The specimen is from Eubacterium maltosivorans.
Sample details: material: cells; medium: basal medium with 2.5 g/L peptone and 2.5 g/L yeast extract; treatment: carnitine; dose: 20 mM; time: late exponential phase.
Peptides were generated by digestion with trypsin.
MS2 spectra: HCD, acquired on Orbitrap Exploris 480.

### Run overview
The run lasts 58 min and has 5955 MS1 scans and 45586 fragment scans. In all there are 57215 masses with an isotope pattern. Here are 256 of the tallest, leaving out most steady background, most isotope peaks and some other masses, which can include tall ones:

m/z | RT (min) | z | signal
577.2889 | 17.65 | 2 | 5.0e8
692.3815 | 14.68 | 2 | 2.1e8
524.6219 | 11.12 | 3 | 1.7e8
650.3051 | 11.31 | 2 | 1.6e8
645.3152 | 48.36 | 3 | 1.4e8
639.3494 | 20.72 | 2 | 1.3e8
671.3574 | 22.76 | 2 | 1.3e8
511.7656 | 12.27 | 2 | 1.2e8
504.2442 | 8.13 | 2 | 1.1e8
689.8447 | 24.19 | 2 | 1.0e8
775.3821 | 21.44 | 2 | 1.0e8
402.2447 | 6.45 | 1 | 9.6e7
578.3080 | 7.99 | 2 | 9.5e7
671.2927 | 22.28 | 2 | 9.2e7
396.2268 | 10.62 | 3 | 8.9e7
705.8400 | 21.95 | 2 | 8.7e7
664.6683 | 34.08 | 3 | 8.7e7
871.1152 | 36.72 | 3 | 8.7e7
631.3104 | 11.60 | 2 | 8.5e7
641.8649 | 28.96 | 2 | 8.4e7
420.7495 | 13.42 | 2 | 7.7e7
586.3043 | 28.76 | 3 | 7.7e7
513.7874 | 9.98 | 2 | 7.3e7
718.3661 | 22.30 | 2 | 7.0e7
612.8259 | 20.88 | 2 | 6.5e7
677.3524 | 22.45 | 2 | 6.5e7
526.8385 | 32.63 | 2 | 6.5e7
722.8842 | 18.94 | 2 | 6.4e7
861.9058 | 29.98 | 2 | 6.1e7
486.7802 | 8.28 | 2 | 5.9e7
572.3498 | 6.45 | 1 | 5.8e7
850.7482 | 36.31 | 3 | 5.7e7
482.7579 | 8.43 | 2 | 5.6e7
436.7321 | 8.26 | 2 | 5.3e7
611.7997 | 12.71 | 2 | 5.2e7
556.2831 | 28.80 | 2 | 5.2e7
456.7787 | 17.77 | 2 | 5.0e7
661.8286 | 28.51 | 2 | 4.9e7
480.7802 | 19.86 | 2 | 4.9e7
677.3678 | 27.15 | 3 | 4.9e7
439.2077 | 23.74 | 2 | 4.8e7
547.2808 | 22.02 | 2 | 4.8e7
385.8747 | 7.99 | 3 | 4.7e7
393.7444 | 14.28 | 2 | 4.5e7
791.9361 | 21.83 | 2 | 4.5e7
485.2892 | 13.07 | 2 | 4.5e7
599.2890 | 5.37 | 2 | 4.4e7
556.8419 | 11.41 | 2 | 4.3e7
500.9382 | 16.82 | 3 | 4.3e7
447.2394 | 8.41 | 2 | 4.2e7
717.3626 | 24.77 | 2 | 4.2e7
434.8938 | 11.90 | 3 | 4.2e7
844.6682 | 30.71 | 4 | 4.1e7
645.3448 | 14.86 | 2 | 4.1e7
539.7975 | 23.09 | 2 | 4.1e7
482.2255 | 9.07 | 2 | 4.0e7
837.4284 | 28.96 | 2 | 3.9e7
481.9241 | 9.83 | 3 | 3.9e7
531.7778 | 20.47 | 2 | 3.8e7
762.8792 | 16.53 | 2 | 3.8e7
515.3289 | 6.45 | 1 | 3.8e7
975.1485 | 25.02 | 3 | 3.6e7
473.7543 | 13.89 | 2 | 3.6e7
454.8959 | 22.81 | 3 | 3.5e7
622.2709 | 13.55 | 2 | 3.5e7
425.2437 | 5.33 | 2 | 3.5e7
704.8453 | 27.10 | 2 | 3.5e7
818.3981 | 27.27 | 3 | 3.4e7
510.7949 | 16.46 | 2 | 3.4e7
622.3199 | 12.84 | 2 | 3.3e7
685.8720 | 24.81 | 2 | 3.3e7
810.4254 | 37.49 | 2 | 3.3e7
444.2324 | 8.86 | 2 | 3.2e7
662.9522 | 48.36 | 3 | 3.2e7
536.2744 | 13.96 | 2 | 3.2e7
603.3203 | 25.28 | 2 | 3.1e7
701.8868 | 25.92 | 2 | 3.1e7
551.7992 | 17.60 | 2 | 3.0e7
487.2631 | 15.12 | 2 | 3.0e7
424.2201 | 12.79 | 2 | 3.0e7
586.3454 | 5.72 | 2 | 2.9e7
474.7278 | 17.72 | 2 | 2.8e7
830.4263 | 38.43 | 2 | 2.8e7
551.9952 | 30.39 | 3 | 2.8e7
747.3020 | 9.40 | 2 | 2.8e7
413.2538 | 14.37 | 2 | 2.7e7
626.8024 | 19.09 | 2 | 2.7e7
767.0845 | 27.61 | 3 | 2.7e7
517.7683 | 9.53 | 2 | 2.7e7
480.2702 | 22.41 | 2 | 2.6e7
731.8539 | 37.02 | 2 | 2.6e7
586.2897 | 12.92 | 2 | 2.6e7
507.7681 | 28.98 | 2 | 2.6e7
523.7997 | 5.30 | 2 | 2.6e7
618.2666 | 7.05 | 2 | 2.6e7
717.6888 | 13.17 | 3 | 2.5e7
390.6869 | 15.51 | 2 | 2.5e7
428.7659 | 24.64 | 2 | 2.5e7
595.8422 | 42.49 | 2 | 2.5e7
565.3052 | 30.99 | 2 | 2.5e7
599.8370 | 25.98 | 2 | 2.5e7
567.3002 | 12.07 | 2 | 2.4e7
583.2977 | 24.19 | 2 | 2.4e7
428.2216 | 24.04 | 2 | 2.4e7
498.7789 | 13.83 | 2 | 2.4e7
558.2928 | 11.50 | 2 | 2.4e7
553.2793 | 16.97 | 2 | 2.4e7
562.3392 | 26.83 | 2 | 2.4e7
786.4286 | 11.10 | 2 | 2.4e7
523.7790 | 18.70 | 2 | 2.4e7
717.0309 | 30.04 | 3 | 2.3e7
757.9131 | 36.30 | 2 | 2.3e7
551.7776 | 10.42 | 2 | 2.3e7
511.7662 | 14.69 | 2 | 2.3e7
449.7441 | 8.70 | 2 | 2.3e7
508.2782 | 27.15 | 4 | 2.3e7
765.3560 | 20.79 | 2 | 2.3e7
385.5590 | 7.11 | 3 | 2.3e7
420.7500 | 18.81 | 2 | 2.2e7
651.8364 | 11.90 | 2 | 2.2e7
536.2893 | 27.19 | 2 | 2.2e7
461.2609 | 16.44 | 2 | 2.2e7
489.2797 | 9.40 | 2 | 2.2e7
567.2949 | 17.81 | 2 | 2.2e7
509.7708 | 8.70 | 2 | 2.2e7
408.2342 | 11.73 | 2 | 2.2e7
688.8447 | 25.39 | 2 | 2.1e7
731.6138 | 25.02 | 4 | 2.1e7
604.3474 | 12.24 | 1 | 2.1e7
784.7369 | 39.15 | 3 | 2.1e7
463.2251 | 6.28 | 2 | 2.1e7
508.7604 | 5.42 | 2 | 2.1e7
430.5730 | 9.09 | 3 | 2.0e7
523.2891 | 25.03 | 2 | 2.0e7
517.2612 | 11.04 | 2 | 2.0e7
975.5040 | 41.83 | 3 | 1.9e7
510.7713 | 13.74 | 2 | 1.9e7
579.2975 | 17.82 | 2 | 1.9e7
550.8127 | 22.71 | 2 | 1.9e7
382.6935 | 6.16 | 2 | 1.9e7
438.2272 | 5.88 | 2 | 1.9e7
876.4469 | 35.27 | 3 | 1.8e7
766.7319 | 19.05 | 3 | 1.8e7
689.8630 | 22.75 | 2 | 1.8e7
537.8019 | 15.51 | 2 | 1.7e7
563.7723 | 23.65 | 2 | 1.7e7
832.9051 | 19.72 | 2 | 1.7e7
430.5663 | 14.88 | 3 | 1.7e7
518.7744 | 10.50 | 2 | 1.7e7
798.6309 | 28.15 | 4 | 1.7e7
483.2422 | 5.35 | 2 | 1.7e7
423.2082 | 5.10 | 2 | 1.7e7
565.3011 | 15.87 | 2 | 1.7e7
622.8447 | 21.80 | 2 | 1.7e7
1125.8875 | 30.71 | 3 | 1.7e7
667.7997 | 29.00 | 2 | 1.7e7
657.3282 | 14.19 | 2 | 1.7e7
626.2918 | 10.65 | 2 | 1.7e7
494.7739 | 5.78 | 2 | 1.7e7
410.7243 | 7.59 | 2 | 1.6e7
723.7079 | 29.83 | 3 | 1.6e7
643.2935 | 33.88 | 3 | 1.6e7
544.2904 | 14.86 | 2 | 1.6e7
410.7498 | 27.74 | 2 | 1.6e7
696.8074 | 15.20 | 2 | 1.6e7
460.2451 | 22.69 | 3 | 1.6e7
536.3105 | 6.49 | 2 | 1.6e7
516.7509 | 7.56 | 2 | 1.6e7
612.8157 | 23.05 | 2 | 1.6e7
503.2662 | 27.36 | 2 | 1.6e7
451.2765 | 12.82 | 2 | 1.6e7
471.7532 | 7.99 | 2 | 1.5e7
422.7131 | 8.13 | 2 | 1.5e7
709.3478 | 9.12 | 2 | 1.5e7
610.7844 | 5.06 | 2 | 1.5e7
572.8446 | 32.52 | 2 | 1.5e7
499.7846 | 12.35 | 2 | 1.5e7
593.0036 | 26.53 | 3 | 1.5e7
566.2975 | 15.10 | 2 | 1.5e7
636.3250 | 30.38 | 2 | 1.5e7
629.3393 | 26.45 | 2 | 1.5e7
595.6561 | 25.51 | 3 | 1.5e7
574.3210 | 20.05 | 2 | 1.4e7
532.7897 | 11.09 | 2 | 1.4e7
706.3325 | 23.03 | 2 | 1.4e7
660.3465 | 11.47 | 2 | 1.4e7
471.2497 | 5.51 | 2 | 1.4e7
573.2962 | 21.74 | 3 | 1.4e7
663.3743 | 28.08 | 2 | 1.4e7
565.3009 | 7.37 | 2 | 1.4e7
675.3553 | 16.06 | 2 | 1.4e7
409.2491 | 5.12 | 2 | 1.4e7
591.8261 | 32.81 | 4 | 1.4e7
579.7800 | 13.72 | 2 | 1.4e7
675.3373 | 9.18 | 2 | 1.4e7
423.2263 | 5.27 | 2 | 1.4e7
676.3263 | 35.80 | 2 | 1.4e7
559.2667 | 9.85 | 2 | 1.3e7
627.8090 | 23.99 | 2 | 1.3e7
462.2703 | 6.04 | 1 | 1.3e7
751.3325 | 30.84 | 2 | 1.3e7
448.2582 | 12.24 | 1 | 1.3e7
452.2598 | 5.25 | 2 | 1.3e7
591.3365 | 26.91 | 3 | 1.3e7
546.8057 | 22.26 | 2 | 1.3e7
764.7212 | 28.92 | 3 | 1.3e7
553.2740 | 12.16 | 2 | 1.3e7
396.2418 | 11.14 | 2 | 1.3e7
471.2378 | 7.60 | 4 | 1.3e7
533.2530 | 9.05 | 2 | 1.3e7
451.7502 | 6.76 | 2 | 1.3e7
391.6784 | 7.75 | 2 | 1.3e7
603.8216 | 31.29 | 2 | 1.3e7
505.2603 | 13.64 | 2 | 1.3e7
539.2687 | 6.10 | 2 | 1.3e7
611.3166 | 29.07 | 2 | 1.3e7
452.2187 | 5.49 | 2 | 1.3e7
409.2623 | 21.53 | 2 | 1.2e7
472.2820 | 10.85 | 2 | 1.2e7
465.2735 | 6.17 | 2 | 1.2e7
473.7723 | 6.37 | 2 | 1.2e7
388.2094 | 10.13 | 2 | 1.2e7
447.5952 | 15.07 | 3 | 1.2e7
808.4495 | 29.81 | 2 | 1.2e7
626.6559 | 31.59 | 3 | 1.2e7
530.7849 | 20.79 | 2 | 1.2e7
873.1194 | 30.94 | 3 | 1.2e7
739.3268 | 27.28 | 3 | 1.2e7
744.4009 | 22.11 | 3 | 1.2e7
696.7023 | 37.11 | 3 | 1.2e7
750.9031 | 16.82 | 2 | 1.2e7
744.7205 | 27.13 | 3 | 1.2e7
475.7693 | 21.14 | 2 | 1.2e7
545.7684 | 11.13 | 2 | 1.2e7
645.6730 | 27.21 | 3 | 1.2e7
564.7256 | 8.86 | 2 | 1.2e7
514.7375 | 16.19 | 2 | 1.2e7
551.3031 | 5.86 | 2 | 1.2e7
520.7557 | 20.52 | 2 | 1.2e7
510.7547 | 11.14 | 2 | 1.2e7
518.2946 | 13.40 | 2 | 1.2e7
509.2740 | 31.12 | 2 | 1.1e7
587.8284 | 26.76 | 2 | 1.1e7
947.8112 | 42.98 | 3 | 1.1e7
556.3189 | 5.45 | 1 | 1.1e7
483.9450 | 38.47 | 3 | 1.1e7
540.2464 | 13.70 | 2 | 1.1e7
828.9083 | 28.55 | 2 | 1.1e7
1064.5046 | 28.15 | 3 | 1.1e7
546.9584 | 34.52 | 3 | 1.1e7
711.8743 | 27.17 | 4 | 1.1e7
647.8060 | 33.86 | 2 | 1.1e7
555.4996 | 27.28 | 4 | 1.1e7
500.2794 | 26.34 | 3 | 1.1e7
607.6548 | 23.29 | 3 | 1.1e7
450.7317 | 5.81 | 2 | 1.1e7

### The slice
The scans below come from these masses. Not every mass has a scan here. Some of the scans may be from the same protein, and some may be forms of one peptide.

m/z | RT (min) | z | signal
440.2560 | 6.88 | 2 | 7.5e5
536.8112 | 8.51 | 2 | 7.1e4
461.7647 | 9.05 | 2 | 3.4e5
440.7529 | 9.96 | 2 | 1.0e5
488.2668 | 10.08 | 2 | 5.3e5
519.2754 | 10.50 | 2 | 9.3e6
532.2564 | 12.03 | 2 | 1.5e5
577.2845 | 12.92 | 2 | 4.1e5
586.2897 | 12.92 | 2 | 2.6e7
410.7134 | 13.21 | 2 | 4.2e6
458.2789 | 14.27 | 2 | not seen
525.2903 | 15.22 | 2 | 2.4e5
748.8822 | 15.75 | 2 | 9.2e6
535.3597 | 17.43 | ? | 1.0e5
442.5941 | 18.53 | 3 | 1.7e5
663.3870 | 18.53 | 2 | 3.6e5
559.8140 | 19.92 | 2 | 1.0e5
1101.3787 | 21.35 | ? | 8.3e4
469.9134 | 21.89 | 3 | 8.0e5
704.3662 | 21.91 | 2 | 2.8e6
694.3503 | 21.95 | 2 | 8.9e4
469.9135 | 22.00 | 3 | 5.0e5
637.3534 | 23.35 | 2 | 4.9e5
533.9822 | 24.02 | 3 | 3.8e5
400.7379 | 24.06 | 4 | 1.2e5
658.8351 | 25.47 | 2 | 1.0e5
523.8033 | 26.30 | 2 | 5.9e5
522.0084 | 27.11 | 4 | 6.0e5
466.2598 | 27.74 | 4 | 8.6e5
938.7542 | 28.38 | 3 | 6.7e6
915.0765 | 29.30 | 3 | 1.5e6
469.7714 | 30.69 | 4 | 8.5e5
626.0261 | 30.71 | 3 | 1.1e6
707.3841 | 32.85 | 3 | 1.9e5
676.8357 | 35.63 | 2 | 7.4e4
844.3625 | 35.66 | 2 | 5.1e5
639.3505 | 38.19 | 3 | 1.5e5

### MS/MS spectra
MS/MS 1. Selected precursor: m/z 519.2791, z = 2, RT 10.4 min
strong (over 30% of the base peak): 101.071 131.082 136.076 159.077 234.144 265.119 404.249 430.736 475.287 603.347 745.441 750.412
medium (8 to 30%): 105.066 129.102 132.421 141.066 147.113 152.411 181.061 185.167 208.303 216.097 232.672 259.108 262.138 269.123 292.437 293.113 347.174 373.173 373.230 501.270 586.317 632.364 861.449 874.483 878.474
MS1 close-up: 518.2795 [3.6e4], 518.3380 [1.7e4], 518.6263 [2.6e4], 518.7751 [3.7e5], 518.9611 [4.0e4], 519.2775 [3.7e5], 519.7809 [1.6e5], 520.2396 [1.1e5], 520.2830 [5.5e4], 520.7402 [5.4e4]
Assignments:
y1 147.113
y2 234.144
y4 404.249
y5 475.287
y6 603.347
y7 750.412
y8 878.474
b2 159.077
y1-H2O 129.102
y6-NH3 586.317
y8-NH3 861.449
y8-H2O^2 430.736
b2-H2O 141.066
b3-H2O 269.123
a2 131.082
int(SQ) 216.097
int(FQA) 347.174
immonium Q 101.071
Matches:
  ASQFQAGISK with an M+1 precursor [90%]
From: Small ribosomal subunit protein uS3 (rpsC, A0A4P9C8C9)

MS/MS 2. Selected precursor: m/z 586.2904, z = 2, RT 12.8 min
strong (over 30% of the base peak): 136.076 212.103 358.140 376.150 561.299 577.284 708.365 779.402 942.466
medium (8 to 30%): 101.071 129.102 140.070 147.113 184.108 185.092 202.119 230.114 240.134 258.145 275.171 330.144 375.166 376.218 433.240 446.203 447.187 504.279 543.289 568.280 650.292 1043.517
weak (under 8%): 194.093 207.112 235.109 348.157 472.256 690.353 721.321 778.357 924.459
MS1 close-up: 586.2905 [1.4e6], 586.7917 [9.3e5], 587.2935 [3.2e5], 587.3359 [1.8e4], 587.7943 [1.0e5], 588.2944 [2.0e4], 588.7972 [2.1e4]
Assignments:
y1 147.113
y2 275.171
y3 376.218
y4 433.240
y5 504.279
y6 561.299
y7 708.365
y8 779.402
y9 942.466
y10 1043.517
b2 230.114
y1-H2O 129.102
y2-NH3 258.145
y6-H2O 543.289
y7-H2O 690.353
y9-H2O 924.459
b2-H2O 212.103
b3-H2O 375.166
b3-NH3 376.150
b4-H2O 446.203
b4-NH3 447.187
b6-H2O 650.292
b8-H2O 778.357
a1 101.071
a2 202.119
parent-H2O^2 577.284
int(YA-CO) 207.112
int(YA) 235.109
immonium Y 136.076
Matches:
  QTYAFGAGTQK [99%]
From: Butyryl-CoA:acetate CoA-transferase (CPZ25_020360, A0A4P9CD14)

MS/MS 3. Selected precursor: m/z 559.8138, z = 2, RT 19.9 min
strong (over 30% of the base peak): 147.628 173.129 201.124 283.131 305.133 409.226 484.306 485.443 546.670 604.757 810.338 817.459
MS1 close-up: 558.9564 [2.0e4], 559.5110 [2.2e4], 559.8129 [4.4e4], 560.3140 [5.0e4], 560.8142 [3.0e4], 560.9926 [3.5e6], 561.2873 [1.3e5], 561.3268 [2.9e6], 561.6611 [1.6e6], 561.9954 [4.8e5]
Assignments:
y7 817.459
y7^2 409.226
b2 201.124
a2 173.129
Matches:
  SLTPGQQFIK [60%]
  another sequence or form [40%]
From: Signal recognition particle protein (ffh, A0A4P9CEZ4), if the peptide is right

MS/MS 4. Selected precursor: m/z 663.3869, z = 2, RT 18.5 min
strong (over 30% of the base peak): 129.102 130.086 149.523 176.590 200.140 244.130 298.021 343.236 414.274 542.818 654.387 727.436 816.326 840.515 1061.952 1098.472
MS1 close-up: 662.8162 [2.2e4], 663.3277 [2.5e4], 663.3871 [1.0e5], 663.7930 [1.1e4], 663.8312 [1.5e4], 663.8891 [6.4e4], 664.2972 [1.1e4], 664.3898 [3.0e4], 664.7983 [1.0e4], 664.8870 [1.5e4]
Assignments:
y3 343.236
y4 414.274
y7 727.436
y8 840.515
y1-H2O 129.102
y1-NH3 130.086
parent-H2O^2 654.387
int(DK) 244.130
Matches:
  EIDKIVVDAPVK [90%]
From: DUF1667 domain-containing protein (CPZ25_007865, A0A4V1GLW9)

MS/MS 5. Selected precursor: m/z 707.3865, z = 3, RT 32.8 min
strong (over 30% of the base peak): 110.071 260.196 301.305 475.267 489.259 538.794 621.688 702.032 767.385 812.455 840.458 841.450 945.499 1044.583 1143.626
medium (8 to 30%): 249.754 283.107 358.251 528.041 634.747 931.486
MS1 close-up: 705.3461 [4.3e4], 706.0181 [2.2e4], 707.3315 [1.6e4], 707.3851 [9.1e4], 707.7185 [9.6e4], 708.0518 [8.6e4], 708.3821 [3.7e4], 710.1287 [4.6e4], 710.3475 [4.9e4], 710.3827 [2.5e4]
Assignments:
y2 260.196
y8 945.499
y10 1143.626
b8 840.458
b9^2 489.259
b10^2 538.794
b14^2 767.385
immonium H 110.071
Matches:
  ELDRALAAHVVENDLVDLK [90%]
From: Butyryl-CoA:acetate CoA-transferase (CPZ25_020360, A0A4P9CD14)

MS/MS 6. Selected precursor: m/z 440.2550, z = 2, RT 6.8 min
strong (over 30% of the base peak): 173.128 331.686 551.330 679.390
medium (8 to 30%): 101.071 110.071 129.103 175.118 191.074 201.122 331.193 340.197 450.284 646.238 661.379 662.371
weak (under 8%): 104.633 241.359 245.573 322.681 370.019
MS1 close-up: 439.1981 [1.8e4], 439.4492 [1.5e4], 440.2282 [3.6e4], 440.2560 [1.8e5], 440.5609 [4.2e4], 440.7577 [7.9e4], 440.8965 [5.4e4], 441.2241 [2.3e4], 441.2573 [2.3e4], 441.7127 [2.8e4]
Assignments:
y1 175.118
y3 450.284
y4 551.330
y5 679.390
y5^2 340.197
b2 201.122
y5-H2O 661.379
y5-NH3 662.371
y5-H2O^2 331.193
y5-NH3^2 331.686
a2 173.128
immonium Q 101.071
Matches:
  SIQTFKR [85%]
  another sequence or form [15%]
From: Carbon monoxide dehydrogenase (CPZ25_018710, A0A4P9CC58)

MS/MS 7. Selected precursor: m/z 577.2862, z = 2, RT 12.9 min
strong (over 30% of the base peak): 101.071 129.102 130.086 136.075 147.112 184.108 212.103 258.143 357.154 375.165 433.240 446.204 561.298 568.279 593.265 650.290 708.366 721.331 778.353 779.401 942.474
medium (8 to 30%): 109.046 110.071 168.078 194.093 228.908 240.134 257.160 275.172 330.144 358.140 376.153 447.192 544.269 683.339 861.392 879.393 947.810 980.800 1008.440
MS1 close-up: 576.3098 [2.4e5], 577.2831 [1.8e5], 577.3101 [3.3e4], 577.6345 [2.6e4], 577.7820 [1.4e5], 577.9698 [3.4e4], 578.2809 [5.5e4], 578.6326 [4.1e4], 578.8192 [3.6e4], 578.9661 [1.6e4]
Compared with scan 2, the neutral mass is about 18.01 Da lighter. Recurring here: that scan's y1, y2, y4, y6, y7, y8 and y9. Moved by the same mass: scan 2's b2 to 212.103.
Assignments:
y1 147.112
y2 275.172
y4 433.240
y6 561.298
y7 708.366
y8 779.401
y9 942.474
b2 212.103
b3 375.165
b4 446.204
b5 593.265
b6 650.290
b7 721.331
b8 778.353
b9 879.393
y1-H2O 129.102
y1-NH3 130.086
y2-H2O 257.160
y2-NH3 258.143
y6-NH3 544.269
b2-H2O 194.093
b3-H2O 357.154
b3-NH3 358.140
b9-H2O 861.392
a1 101.071
a2 184.108
parent-H2O^2 568.279
immonium Y 136.075
Matches:
  QT[Dehydrated]YAFGAGTQK [90%]
From: Butyryl-CoA:acetate CoA-transferase (CPZ25_020360, A0A4P9CD14)

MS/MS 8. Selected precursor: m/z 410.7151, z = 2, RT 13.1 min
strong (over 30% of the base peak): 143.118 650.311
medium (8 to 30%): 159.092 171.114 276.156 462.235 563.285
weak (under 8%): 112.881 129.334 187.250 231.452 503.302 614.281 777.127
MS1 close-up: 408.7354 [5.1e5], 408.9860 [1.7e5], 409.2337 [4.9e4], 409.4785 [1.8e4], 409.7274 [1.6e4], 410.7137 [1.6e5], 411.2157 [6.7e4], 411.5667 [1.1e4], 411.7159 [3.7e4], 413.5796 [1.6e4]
Assignments:
y2 276.156
y3 462.235
y4 563.285
y5 650.311
b2 171.114
a2 143.118
immonium W 159.092
Matches:
  GLSTWEK [99%]
From: Butyryl-CoA:acetate CoA-transferase (CPZ25_020360, A0A4P9CD14)

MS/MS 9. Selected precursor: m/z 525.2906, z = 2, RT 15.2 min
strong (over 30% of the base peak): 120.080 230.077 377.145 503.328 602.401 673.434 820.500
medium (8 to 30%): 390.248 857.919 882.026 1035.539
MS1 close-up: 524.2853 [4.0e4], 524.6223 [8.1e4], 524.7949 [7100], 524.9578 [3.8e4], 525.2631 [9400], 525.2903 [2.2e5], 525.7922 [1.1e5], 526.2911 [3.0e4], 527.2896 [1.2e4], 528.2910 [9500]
Assignments:
y3 390.248
y4 503.328
y5 602.401
y6 673.434
y7 820.500
b2 230.077
b3 377.145
immonium F 120.080
Matches:
  DNFAVLSKR [99%]
From: Bifunctional oligoribonuclease/PAP phosphatase NrnA (CPZ25_004735, A0A2A5TA37)

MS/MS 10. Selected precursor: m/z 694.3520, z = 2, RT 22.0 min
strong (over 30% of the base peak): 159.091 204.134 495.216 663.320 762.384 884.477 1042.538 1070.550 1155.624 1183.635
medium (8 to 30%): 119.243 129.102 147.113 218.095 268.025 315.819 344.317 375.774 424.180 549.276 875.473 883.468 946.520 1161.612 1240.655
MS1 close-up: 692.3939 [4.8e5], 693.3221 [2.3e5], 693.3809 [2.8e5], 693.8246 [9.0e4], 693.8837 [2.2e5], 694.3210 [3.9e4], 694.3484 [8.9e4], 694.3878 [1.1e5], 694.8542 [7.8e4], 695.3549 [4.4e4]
Assignments:
y4 549.276
y5 663.320
y6 762.384
y7 875.473
y8 946.520
y10 1161.612
y9-H2O 1042.538
y11-H2O 1240.655
b4-H2O 424.180
b5-H2O 495.216
Matches:
  EPTNAIVNSIC[Propionamide]R [70%]
  another sequence or form [30%]
From: XRE family transcriptional regulator (CPZ25_005775, A0A4P9C639), if the peptide is right

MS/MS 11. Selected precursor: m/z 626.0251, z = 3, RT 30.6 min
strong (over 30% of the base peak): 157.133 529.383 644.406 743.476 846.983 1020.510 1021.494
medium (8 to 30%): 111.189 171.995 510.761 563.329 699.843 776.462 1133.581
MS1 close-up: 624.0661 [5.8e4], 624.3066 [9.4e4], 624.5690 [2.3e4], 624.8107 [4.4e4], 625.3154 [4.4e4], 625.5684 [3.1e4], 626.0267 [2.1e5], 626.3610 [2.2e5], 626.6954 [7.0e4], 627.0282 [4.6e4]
Assignments:
y4 529.383
y5 644.406
y6 743.476
b6 563.329
b10 1020.510
b10^2 510.761
b11 1133.581
a2 157.133
Matches:
  ALAAHVVENDLVDLKIR [90%]
From: Butyryl-CoA:acetate CoA-transferase (CPZ25_020360, A0A4P9CD14)

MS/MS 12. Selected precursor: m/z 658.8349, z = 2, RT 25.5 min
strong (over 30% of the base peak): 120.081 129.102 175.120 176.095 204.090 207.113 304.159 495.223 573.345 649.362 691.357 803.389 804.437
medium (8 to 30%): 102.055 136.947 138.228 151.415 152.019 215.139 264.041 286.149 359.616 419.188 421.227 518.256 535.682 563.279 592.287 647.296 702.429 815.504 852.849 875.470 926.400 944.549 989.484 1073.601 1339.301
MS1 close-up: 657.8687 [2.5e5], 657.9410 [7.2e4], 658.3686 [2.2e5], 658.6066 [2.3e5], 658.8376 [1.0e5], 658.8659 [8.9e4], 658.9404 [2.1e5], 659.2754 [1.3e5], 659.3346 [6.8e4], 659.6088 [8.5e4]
Assignments:
y1 175.120
y5 592.287
y6 691.357
y7 804.437
y8 875.470
b5-H2O 495.223
a1 102.055
Matches:
  EPTNAIVNSICR [90%]
From: XRE family transcriptional regulator (CPZ25_005775, A0A4P9C639)

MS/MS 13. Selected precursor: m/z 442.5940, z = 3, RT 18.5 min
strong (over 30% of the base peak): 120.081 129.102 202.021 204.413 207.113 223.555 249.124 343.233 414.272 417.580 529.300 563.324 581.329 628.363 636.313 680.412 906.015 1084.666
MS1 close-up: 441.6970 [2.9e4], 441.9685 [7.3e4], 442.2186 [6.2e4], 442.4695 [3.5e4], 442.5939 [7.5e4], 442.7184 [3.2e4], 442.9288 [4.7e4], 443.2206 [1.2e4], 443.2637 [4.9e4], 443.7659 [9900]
Assignments:
y3 343.233
y4 414.272
y5 529.300
y6 628.363
y1-H2O 129.102
b5-H2O 581.329
Matches:
  EIDKIVVDAPVK [90%]
From: DUF1667 domain-containing protein (CPZ25_007865, A0A4V1GLW9)

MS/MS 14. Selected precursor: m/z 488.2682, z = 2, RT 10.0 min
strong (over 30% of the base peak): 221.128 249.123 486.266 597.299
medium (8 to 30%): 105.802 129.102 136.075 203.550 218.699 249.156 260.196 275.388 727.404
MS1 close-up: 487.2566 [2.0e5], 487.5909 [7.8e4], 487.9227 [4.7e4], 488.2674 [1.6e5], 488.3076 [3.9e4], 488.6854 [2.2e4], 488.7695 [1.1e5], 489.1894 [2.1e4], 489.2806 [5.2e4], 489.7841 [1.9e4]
Assignments:
y4 486.266
y6 727.404
b2 249.123
y1-H2O 129.102
y5-NH3 597.299
a2 221.128
Matches:
  TFIQPNQK [65%]
  another sequence or form [35%]
From: Amidophosphoribosyltransferase (purF, A0A4P9C7A3), if the peptide is right

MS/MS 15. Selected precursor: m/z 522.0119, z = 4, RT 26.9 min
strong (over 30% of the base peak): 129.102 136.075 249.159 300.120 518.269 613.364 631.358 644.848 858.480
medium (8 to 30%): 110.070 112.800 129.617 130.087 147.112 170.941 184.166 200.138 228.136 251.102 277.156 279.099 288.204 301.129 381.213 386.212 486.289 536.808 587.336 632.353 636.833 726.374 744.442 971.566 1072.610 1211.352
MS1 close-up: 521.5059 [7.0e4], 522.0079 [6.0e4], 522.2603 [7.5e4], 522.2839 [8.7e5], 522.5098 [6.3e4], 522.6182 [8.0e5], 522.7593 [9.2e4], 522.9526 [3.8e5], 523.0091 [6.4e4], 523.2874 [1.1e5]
Assignments: no assignments
Matches: unassigned
Several fragments fit a peptide of similar m/z: IYDTTLNIIHYAK (3+, m/z 522.28): y1 147.112, b2 277.156, y3 381.213, y4 518.269, y5 631.358, y6 744.442, y7 858.480, y8 971.566, y9 1072.610

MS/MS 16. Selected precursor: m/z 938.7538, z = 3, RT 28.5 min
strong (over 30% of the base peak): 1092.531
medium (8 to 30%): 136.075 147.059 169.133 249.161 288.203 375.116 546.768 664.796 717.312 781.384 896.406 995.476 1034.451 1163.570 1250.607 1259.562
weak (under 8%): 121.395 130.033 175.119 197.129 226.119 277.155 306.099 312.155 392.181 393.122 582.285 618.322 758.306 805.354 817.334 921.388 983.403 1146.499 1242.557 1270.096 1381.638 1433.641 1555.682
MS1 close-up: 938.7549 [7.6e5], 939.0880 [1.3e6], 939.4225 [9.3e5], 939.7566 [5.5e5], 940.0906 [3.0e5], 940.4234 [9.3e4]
Assignments:
y1 175.119
y2 288.203
y5 618.322
y6 781.384
y7 896.406
y8 995.476
y9 1092.531
y9^2 546.768
y10 1163.570
y10^2 582.285
y11 1250.607
y12 1381.638
y13 1555.682
b2 277.155
b3 392.181
b8 1034.451
b10 1259.562
b11^2 717.312
b10-NH3 1242.557
b13-H2O^2 817.334
a2 249.161
int(PV-CO) 169.133
int(PV) 197.129
int(PQ) 226.119
int(PVD) 312.155
immonium Y 136.075
Matches:
  LYDYIHDNPQC[Propionamide]MSAPVDYTNDIR [90%]
From: Butyryl-CoA:acetate CoA-transferase (CPZ25_020360, A0A4P9CD14)

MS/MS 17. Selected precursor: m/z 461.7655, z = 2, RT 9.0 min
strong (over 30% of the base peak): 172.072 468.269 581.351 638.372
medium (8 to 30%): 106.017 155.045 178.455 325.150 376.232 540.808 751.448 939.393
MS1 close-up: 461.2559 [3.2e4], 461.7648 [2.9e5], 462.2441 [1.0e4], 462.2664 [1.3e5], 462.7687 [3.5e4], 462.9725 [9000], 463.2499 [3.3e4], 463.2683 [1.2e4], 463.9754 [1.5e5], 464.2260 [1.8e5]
Assignments:
y4 468.269
y5 581.351
y6 638.372
y7^2 376.232
b2 172.072
b2-NH3 155.045
b4-NH3 325.150
Matches:
  GNLGIGHVR [99%]
From: Amidophosphoribosyltransferase (purF, A0A4P9C7A3)

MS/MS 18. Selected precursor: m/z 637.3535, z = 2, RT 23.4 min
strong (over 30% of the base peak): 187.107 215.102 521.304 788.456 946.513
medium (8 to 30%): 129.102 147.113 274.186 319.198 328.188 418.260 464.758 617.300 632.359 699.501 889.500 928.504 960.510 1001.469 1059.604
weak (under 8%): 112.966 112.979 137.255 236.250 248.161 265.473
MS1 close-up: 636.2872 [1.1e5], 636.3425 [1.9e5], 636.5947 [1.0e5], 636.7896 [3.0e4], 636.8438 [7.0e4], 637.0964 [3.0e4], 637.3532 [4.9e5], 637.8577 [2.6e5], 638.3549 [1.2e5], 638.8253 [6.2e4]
Assignments:
y1 147.113
y2 248.161
y3 319.198
y4 418.260
y6 632.359
y8 788.456
y9 889.500
y10 946.513
y11 1059.604
b2 215.102
b3 328.188
y1-H2O 129.102
y10-H2O 928.504
y10-H2O^2 464.758
y11-H2O^2 521.304
a2 187.107
Matches:
  DVLGTGVDVVATK [99%]
From: DUF1667 domain-containing protein (CPZ25_007865, A0A4V1GLW9)

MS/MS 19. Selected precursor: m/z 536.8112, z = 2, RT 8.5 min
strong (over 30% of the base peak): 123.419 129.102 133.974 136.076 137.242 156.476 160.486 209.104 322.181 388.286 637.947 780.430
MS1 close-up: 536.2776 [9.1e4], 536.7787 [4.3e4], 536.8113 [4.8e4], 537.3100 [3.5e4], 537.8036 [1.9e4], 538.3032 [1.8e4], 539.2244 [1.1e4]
Assignments: no assignments
Matches: none found

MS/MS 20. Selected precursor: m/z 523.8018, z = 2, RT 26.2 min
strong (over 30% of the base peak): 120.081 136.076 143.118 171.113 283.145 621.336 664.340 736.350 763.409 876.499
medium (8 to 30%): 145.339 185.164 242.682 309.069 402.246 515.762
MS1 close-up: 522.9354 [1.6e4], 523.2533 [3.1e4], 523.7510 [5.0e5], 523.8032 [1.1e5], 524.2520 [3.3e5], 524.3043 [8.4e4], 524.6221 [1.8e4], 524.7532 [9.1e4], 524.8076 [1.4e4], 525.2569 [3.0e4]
Assignments:
y3 402.246
y5 664.340
y6 763.409
y7 876.499
b2 171.113
a2 143.118
immonium F 120.081
Matches:
  AVIVFDNIR [99%]
From: Hydroxyacid dehydrogenase (CPZ25_000235, A0A4P9C3H0)

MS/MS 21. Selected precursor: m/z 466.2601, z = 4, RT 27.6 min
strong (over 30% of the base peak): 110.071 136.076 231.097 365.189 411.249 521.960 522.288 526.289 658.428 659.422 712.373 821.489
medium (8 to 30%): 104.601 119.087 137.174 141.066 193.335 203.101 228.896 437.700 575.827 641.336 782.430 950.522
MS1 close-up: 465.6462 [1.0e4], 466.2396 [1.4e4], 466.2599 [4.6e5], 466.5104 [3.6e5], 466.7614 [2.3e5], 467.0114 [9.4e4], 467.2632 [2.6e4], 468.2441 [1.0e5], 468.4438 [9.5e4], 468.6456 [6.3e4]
Assignments:
y6 658.428
y7 821.489
y7^2 411.249
y8 950.522
y9^2 526.289
y10^2 575.827
y13^2 782.430
y13^3 521.960
b6 712.373
int(TE-CO) 203.101
int(TE) 231.097
immonium H 110.071
immonium Y 136.076
Matches:
  ANIHYLVTEYGKVNLK [90%]
From: Butyryl-CoA:acetate CoA-transferase (CPZ25_020360, A0A4P9CD14)

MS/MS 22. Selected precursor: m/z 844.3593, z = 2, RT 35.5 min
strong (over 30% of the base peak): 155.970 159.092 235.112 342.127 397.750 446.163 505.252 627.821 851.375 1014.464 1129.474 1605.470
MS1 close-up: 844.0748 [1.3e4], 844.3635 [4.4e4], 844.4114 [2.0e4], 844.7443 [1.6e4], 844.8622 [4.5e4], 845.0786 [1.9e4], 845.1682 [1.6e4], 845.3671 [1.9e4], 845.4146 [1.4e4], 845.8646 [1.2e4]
Assignments:
y8 851.375
y9 1014.464
y10 1129.474
b4 446.163
immonium W 159.092
Matches:
  SGDWLDYGWCSATAR [90%]
From: Butyryl-CoA:acetate CoA-transferase (CPZ25_020360, A0A4P9CD14)

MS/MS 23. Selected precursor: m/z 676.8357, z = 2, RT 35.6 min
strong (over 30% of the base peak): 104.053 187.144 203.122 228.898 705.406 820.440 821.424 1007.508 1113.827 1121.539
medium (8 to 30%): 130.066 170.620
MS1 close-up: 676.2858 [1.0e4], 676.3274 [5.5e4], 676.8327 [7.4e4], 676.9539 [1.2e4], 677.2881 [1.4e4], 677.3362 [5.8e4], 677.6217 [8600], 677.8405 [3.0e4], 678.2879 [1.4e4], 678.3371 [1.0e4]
Assignments:
y7 821.424
y8 1007.508
a2 187.144
immonium M 104.053
Matches:
  TLMWNLGNFEK [60%]
  another sequence or form [40%]
From: XRE family transcriptional regulator (CPZ25_005775, A0A4P9C639), if the peptide is right

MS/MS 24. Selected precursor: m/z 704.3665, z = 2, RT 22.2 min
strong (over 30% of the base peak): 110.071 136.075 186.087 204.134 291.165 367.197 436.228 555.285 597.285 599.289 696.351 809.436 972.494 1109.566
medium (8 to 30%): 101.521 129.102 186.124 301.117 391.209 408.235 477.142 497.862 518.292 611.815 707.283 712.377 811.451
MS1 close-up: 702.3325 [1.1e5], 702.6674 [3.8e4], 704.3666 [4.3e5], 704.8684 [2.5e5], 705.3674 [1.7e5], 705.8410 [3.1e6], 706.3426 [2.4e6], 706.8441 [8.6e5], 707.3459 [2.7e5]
Compared with scan 21, this peptide measures about 454.29 Da lighter. Recurring here: scan 21's b6. Shifted by that mass, divided by the ion's charge: that scan's y6 to 204.134 (y2 here), y7 to 367.197 (y3 here), y13^2 to 555.285 (y9^2 here).
Assignments:
y2 204.134
y3 367.197
y5 597.285
y6 696.351
y7 809.436
y8 972.494
y9 1109.566
y9^2 555.285
b2 186.087
b4 436.228
b5 599.289
b6 712.377
b7 811.451
y1-H2O 129.102
y2-H2O 186.124
a4 408.235
immonium H 110.071
immonium Y 136.075
Matches:
  ANIHYLVTEYGK [99%]
From: Butyryl-CoA:acetate CoA-transferase (CPZ25_020360, A0A4P9CD14)

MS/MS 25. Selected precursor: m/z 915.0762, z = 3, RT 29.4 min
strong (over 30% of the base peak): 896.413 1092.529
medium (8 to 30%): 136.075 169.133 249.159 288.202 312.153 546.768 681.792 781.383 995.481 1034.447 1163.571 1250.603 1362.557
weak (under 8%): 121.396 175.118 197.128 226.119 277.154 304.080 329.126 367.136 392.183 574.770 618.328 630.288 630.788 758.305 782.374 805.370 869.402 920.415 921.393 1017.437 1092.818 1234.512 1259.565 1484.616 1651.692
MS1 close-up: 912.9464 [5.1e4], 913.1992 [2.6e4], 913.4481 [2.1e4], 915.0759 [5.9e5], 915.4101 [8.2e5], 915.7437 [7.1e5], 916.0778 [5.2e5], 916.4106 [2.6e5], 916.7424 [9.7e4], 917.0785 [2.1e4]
Compared with scan 16, this peptide measures about 71.03 Da lighter. The peaks in common include that scan's y5, y6, y7, y8, y9, y9^2, y10 and y11. Moved by the same mass, divided by the ion's charge: that scan's b11^2 to 681.792.
Assignments:
y1 175.118
y2 288.202
y5 618.328
y6 781.383
y7 896.413
y8 995.481
y9 1092.529
y9^2 546.768
y10 1163.571
y11 1250.603
b2 277.154
b3 392.183
b7 920.415
b8 1034.447
b10 1259.565
b10^2 630.288
b11 1362.557
b11^2 681.792
b14 1651.692
b8-NH3 1017.437
a2 249.159
int(PV-CO) 169.133
int(PV) 197.128
int(PQ) 226.119
int(PVD) 312.153
int(PQC) 329.126
int(HDN) 367.136
immonium Y 136.075
Matches:
  LYDYIHDNPQCMSAPVDYTNDIR [99%]
From: Butyryl-CoA:acetate CoA-transferase (CPZ25_020360, A0A4P9CD14)

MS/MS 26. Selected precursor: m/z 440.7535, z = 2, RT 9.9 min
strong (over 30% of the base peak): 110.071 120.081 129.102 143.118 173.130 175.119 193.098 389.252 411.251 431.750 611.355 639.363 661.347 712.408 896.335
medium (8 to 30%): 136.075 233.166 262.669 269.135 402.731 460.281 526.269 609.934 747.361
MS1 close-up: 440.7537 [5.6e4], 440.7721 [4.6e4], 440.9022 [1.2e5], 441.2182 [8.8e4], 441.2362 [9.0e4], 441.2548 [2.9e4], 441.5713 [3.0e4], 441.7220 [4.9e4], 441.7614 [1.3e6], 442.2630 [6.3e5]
Assignments:
y1 175.119
y3 411.251
y4 526.269
y5 639.363
parent-H2O^2 431.750
immonium H 110.071
Matches:
  QILDVHR [95%]
From: Precorrin-2 C(20)-methyltransferase (cobI, A0A4P9CBA9)

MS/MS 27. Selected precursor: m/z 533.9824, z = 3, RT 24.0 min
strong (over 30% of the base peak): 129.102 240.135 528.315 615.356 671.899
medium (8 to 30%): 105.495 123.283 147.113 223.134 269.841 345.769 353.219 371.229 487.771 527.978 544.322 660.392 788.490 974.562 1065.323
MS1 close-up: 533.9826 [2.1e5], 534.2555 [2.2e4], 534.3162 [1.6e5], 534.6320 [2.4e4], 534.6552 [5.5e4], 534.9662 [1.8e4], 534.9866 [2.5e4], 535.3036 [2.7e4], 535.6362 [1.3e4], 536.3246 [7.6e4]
Assignments:
y1 147.113
y6 660.392
y7 788.490
y9 974.562
y10^2 544.322
y12^2 615.356
y13^2 671.899
b3 371.229
y1-H2O 129.102
b2-H2O 240.135
b3-H2O 353.219
parent-H2O^3 527.978
parent-NH3^3 528.315
Matches:
  EKIAALGEKIEATVK [99%]
From: Carbon monoxide dehydrogenase (CPZ25_018710, A0A4P9CC58)

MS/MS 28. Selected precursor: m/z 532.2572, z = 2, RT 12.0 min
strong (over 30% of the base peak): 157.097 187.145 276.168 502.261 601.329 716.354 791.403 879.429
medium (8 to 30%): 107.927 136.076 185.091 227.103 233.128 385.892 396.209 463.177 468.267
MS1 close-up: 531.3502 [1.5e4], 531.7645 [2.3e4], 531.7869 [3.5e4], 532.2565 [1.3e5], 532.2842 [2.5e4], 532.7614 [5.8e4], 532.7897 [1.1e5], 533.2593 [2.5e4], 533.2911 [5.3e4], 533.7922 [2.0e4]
Assignments:
y2 276.168
y4 502.261
y5 601.329
y6 716.354
y7 879.429
b2 185.091
b4 463.177
a2 157.097
int(PE) 227.103
immonium Y 136.076
Matches:
  SPYDVPETR [99%]
From: Carbon monoxide dehydrogenase (CPZ25_018710, A0A4P9CC58)

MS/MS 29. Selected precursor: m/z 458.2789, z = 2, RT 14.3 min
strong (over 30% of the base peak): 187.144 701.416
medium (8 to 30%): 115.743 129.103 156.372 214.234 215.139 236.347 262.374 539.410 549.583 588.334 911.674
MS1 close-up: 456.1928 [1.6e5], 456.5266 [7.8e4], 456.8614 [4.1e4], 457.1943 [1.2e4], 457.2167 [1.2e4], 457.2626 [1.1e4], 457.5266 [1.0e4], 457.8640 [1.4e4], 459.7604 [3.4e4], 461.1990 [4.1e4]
Assignments:
y5 588.334
y6 701.416
b2 215.139
y1-H2O 129.103
a2 187.144
Matches:
  TIIVEVNK [90%]
From: Butyryl-CoA:acetate CoA-transferase (CPZ25_020360, A0A4P9CD14)

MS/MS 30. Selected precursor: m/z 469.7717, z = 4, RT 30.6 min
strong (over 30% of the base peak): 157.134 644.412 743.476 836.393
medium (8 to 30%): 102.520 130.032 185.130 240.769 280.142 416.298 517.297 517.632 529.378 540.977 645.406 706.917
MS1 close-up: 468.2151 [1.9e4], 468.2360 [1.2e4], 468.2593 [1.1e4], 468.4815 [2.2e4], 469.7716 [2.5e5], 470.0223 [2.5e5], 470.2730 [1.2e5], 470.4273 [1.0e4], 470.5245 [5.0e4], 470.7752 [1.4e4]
The same neutral mass as scan 11, at another charge and at about the same time. Shared peaks include that scan's y4, y5 and y6.
Assignments:
y3 416.298
y4 529.378
y5 644.412
y6 743.476
y12^2 706.917
y13^3 517.297
y14^3 540.977
b2 185.130
a2 157.134
int(AAH) 280.142
y13^3 13C 517.632
Matches:
  ALAAHVVENDLVDLKIR [99%]
From: Butyryl-CoA:acetate CoA-transferase (CPZ25_020360, A0A4P9CD14)

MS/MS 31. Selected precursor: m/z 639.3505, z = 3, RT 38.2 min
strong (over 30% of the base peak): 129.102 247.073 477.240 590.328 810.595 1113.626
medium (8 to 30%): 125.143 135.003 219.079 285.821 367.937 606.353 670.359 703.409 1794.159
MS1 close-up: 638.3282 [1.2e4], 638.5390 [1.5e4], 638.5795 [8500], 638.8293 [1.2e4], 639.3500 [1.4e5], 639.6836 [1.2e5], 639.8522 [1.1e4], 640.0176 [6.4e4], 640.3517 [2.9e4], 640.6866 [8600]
Assignments:
y4 477.240
y5 590.328
y6 703.409
y10 1113.626
b2 247.073
a2 219.079
Matches:
  DMLALMKPEAIIINTSR [90%]
From: Hydroxyacid dehydrogenase (CPZ25_000235, A0A4P9C3H0)

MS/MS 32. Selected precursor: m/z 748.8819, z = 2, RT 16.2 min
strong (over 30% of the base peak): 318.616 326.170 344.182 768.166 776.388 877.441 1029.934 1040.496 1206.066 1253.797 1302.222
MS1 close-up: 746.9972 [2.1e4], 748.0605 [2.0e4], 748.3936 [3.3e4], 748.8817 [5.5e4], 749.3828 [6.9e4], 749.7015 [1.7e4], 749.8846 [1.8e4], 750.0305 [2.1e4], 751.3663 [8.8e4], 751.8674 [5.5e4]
Assignments: no assignments
Matches: unknown

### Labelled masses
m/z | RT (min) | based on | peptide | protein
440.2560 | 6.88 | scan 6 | SIQTFKR | Carbon monoxide dehydrogenase (A0A4P9CC58)
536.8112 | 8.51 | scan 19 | unknown | -
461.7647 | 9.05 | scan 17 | GNLGIGHVR | purF
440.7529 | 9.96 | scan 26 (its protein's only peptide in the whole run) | QILDVHR | cobI (rests on one peptide)
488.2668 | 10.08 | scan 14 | TFIQPNQK (uncertain) | purF, if the peptide is right
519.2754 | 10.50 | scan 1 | ASQFQAGISK with an M+1 precursor | rpsC
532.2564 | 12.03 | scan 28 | SPYDVPETR | Carbon monoxide dehydrogenase (A0A4P9CC58)
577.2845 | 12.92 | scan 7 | QT[Dehydrated]YAFGAGTQK | Butyryl-CoA:acetate CoA-transferase (A0A4P9CD14)
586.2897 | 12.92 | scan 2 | QTYAFGAGTQK | Butyryl-CoA:acetate CoA-transferase (A0A4P9CD14)
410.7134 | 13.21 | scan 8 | GLSTWEK | Butyryl-CoA:acetate CoA-transferase (A0A4P9CD14)
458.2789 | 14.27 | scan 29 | TIIVEVNK | Butyryl-CoA:acetate CoA-transferase (A0A4P9CD14)
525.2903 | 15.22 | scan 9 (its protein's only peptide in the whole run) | DNFAVLSKR | Bifunctional oligoribonuclease/PAP phosphatase NrnA (A0A2A5TA37) (rests on one peptide)
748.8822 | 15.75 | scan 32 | unknown | -
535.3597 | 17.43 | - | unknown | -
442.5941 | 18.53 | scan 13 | EIDKIVVDAPVK | DUF1667 domain-containing protein (A0A4V1GLW9)
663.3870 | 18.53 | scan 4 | EIDKIVVDAPVK | DUF1667 domain-containing protein (A0A4V1GLW9)
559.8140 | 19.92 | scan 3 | SLTPGQQFIK (uncertain) | ffh, if the peptide is right
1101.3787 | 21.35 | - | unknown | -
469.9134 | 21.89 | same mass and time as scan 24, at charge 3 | ANIHYLVTEYGK | Butyryl-CoA:acetate CoA-transferase (A0A4P9CD14)
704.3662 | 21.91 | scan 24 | ANIHYLVTEYGK | Butyryl-CoA:acetate CoA-transferase (A0A4P9CD14)
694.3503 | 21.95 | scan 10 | EPTNAIVNSIC[Propionamide]R (uncertain) | XRE family transcriptional regulator (A0A4P9C639), if the peptide is right
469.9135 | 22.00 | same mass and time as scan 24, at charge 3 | ANIHYLVTEYGK | Butyryl-CoA:acetate CoA-transferase (A0A4P9CD14)
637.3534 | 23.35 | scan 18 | DVLGTGVDVVATK | DUF1667 domain-containing protein (A0A4V1GLW9)
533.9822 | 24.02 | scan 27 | EKIAALGEKIEATVK | Carbon monoxide dehydrogenase (A0A4P9CC58)
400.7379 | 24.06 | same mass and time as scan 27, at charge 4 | EKIAALGEKIEATVK | Carbon monoxide dehydrogenase (A0A4P9CC58)
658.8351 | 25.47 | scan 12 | EPTNAIVNSICR | XRE family transcriptional regulator (A0A4P9C639)
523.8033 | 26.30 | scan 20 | AVIVFDNIR | Hydroxyacid dehydrogenase (A0A4P9C3H0)
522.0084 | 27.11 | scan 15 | unknown | -
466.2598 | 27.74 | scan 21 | ANIHYLVTEYGKVNLK | Butyryl-CoA:acetate CoA-transferase (A0A4P9CD14)
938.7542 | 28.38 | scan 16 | LYDYIHDNPQC[Propionamide]MSAPVDYTNDIR | Butyryl-CoA:acetate CoA-transferase (A0A4P9CD14)
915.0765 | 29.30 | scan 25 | LYDYIHDNPQCMSAPVDYTNDIR | Butyryl-CoA:acetate CoA-transferase (A0A4P9CD14)
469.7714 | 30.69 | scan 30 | ALAAHVVENDLVDLKIR | Butyryl-CoA:acetate CoA-transferase (A0A4P9CD14)
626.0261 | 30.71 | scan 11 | ALAAHVVENDLVDLKIR | Butyryl-CoA:acetate CoA-transferase (A0A4P9CD14)
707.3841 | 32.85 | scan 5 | ELDRALAAHVVENDLVDLK | Butyryl-CoA:acetate CoA-transferase (A0A4P9CD14)
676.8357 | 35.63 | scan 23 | TLMWNLGNFEK (uncertain) | XRE family transcriptional regulator (A0A4P9C639), if the peptide is right
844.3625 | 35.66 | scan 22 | SGDWLDYGWCSATAR | Butyryl-CoA:acetate CoA-transferase (A0A4P9CD14)
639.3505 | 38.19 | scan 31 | DMLALMKPEAIIINTSR | Hydroxyacid dehydrogenase (A0A4P9C3H0)

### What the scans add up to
- Scans 2, 5, 7, 8, 11, 16, 21, 22, 24, 25, 29 and 30: 9 peptides of Butyryl-CoA:acetate CoA-transferase (CPZ25_020360, A0A4P9CD14). These scans cover residues 23-58, 153-160, 274-307 and 395-417 of its 450 residues.
- Scans 4, 13 and 18: 2 peptides of DUF1667 domain-containing protein (CPZ25_007865, A0A4V1GLW9). These scans cover residues 83-94 and 102-114 of its 119 residues.
- Scans 6, 27 and 28: 3 peptides of Carbon monoxide dehydrogenase (CPZ25_018710, A0A4P9CC58). These scans cover residues 171-177 and 234-257 of its 260 residues.
- Scans 20 and 31: 2 peptides of Hydroxyacid dehydrogenase (CPZ25_000235, A0A4P9C3H0). These scans cover residues 219-235 and 297-305 of its 316 residues.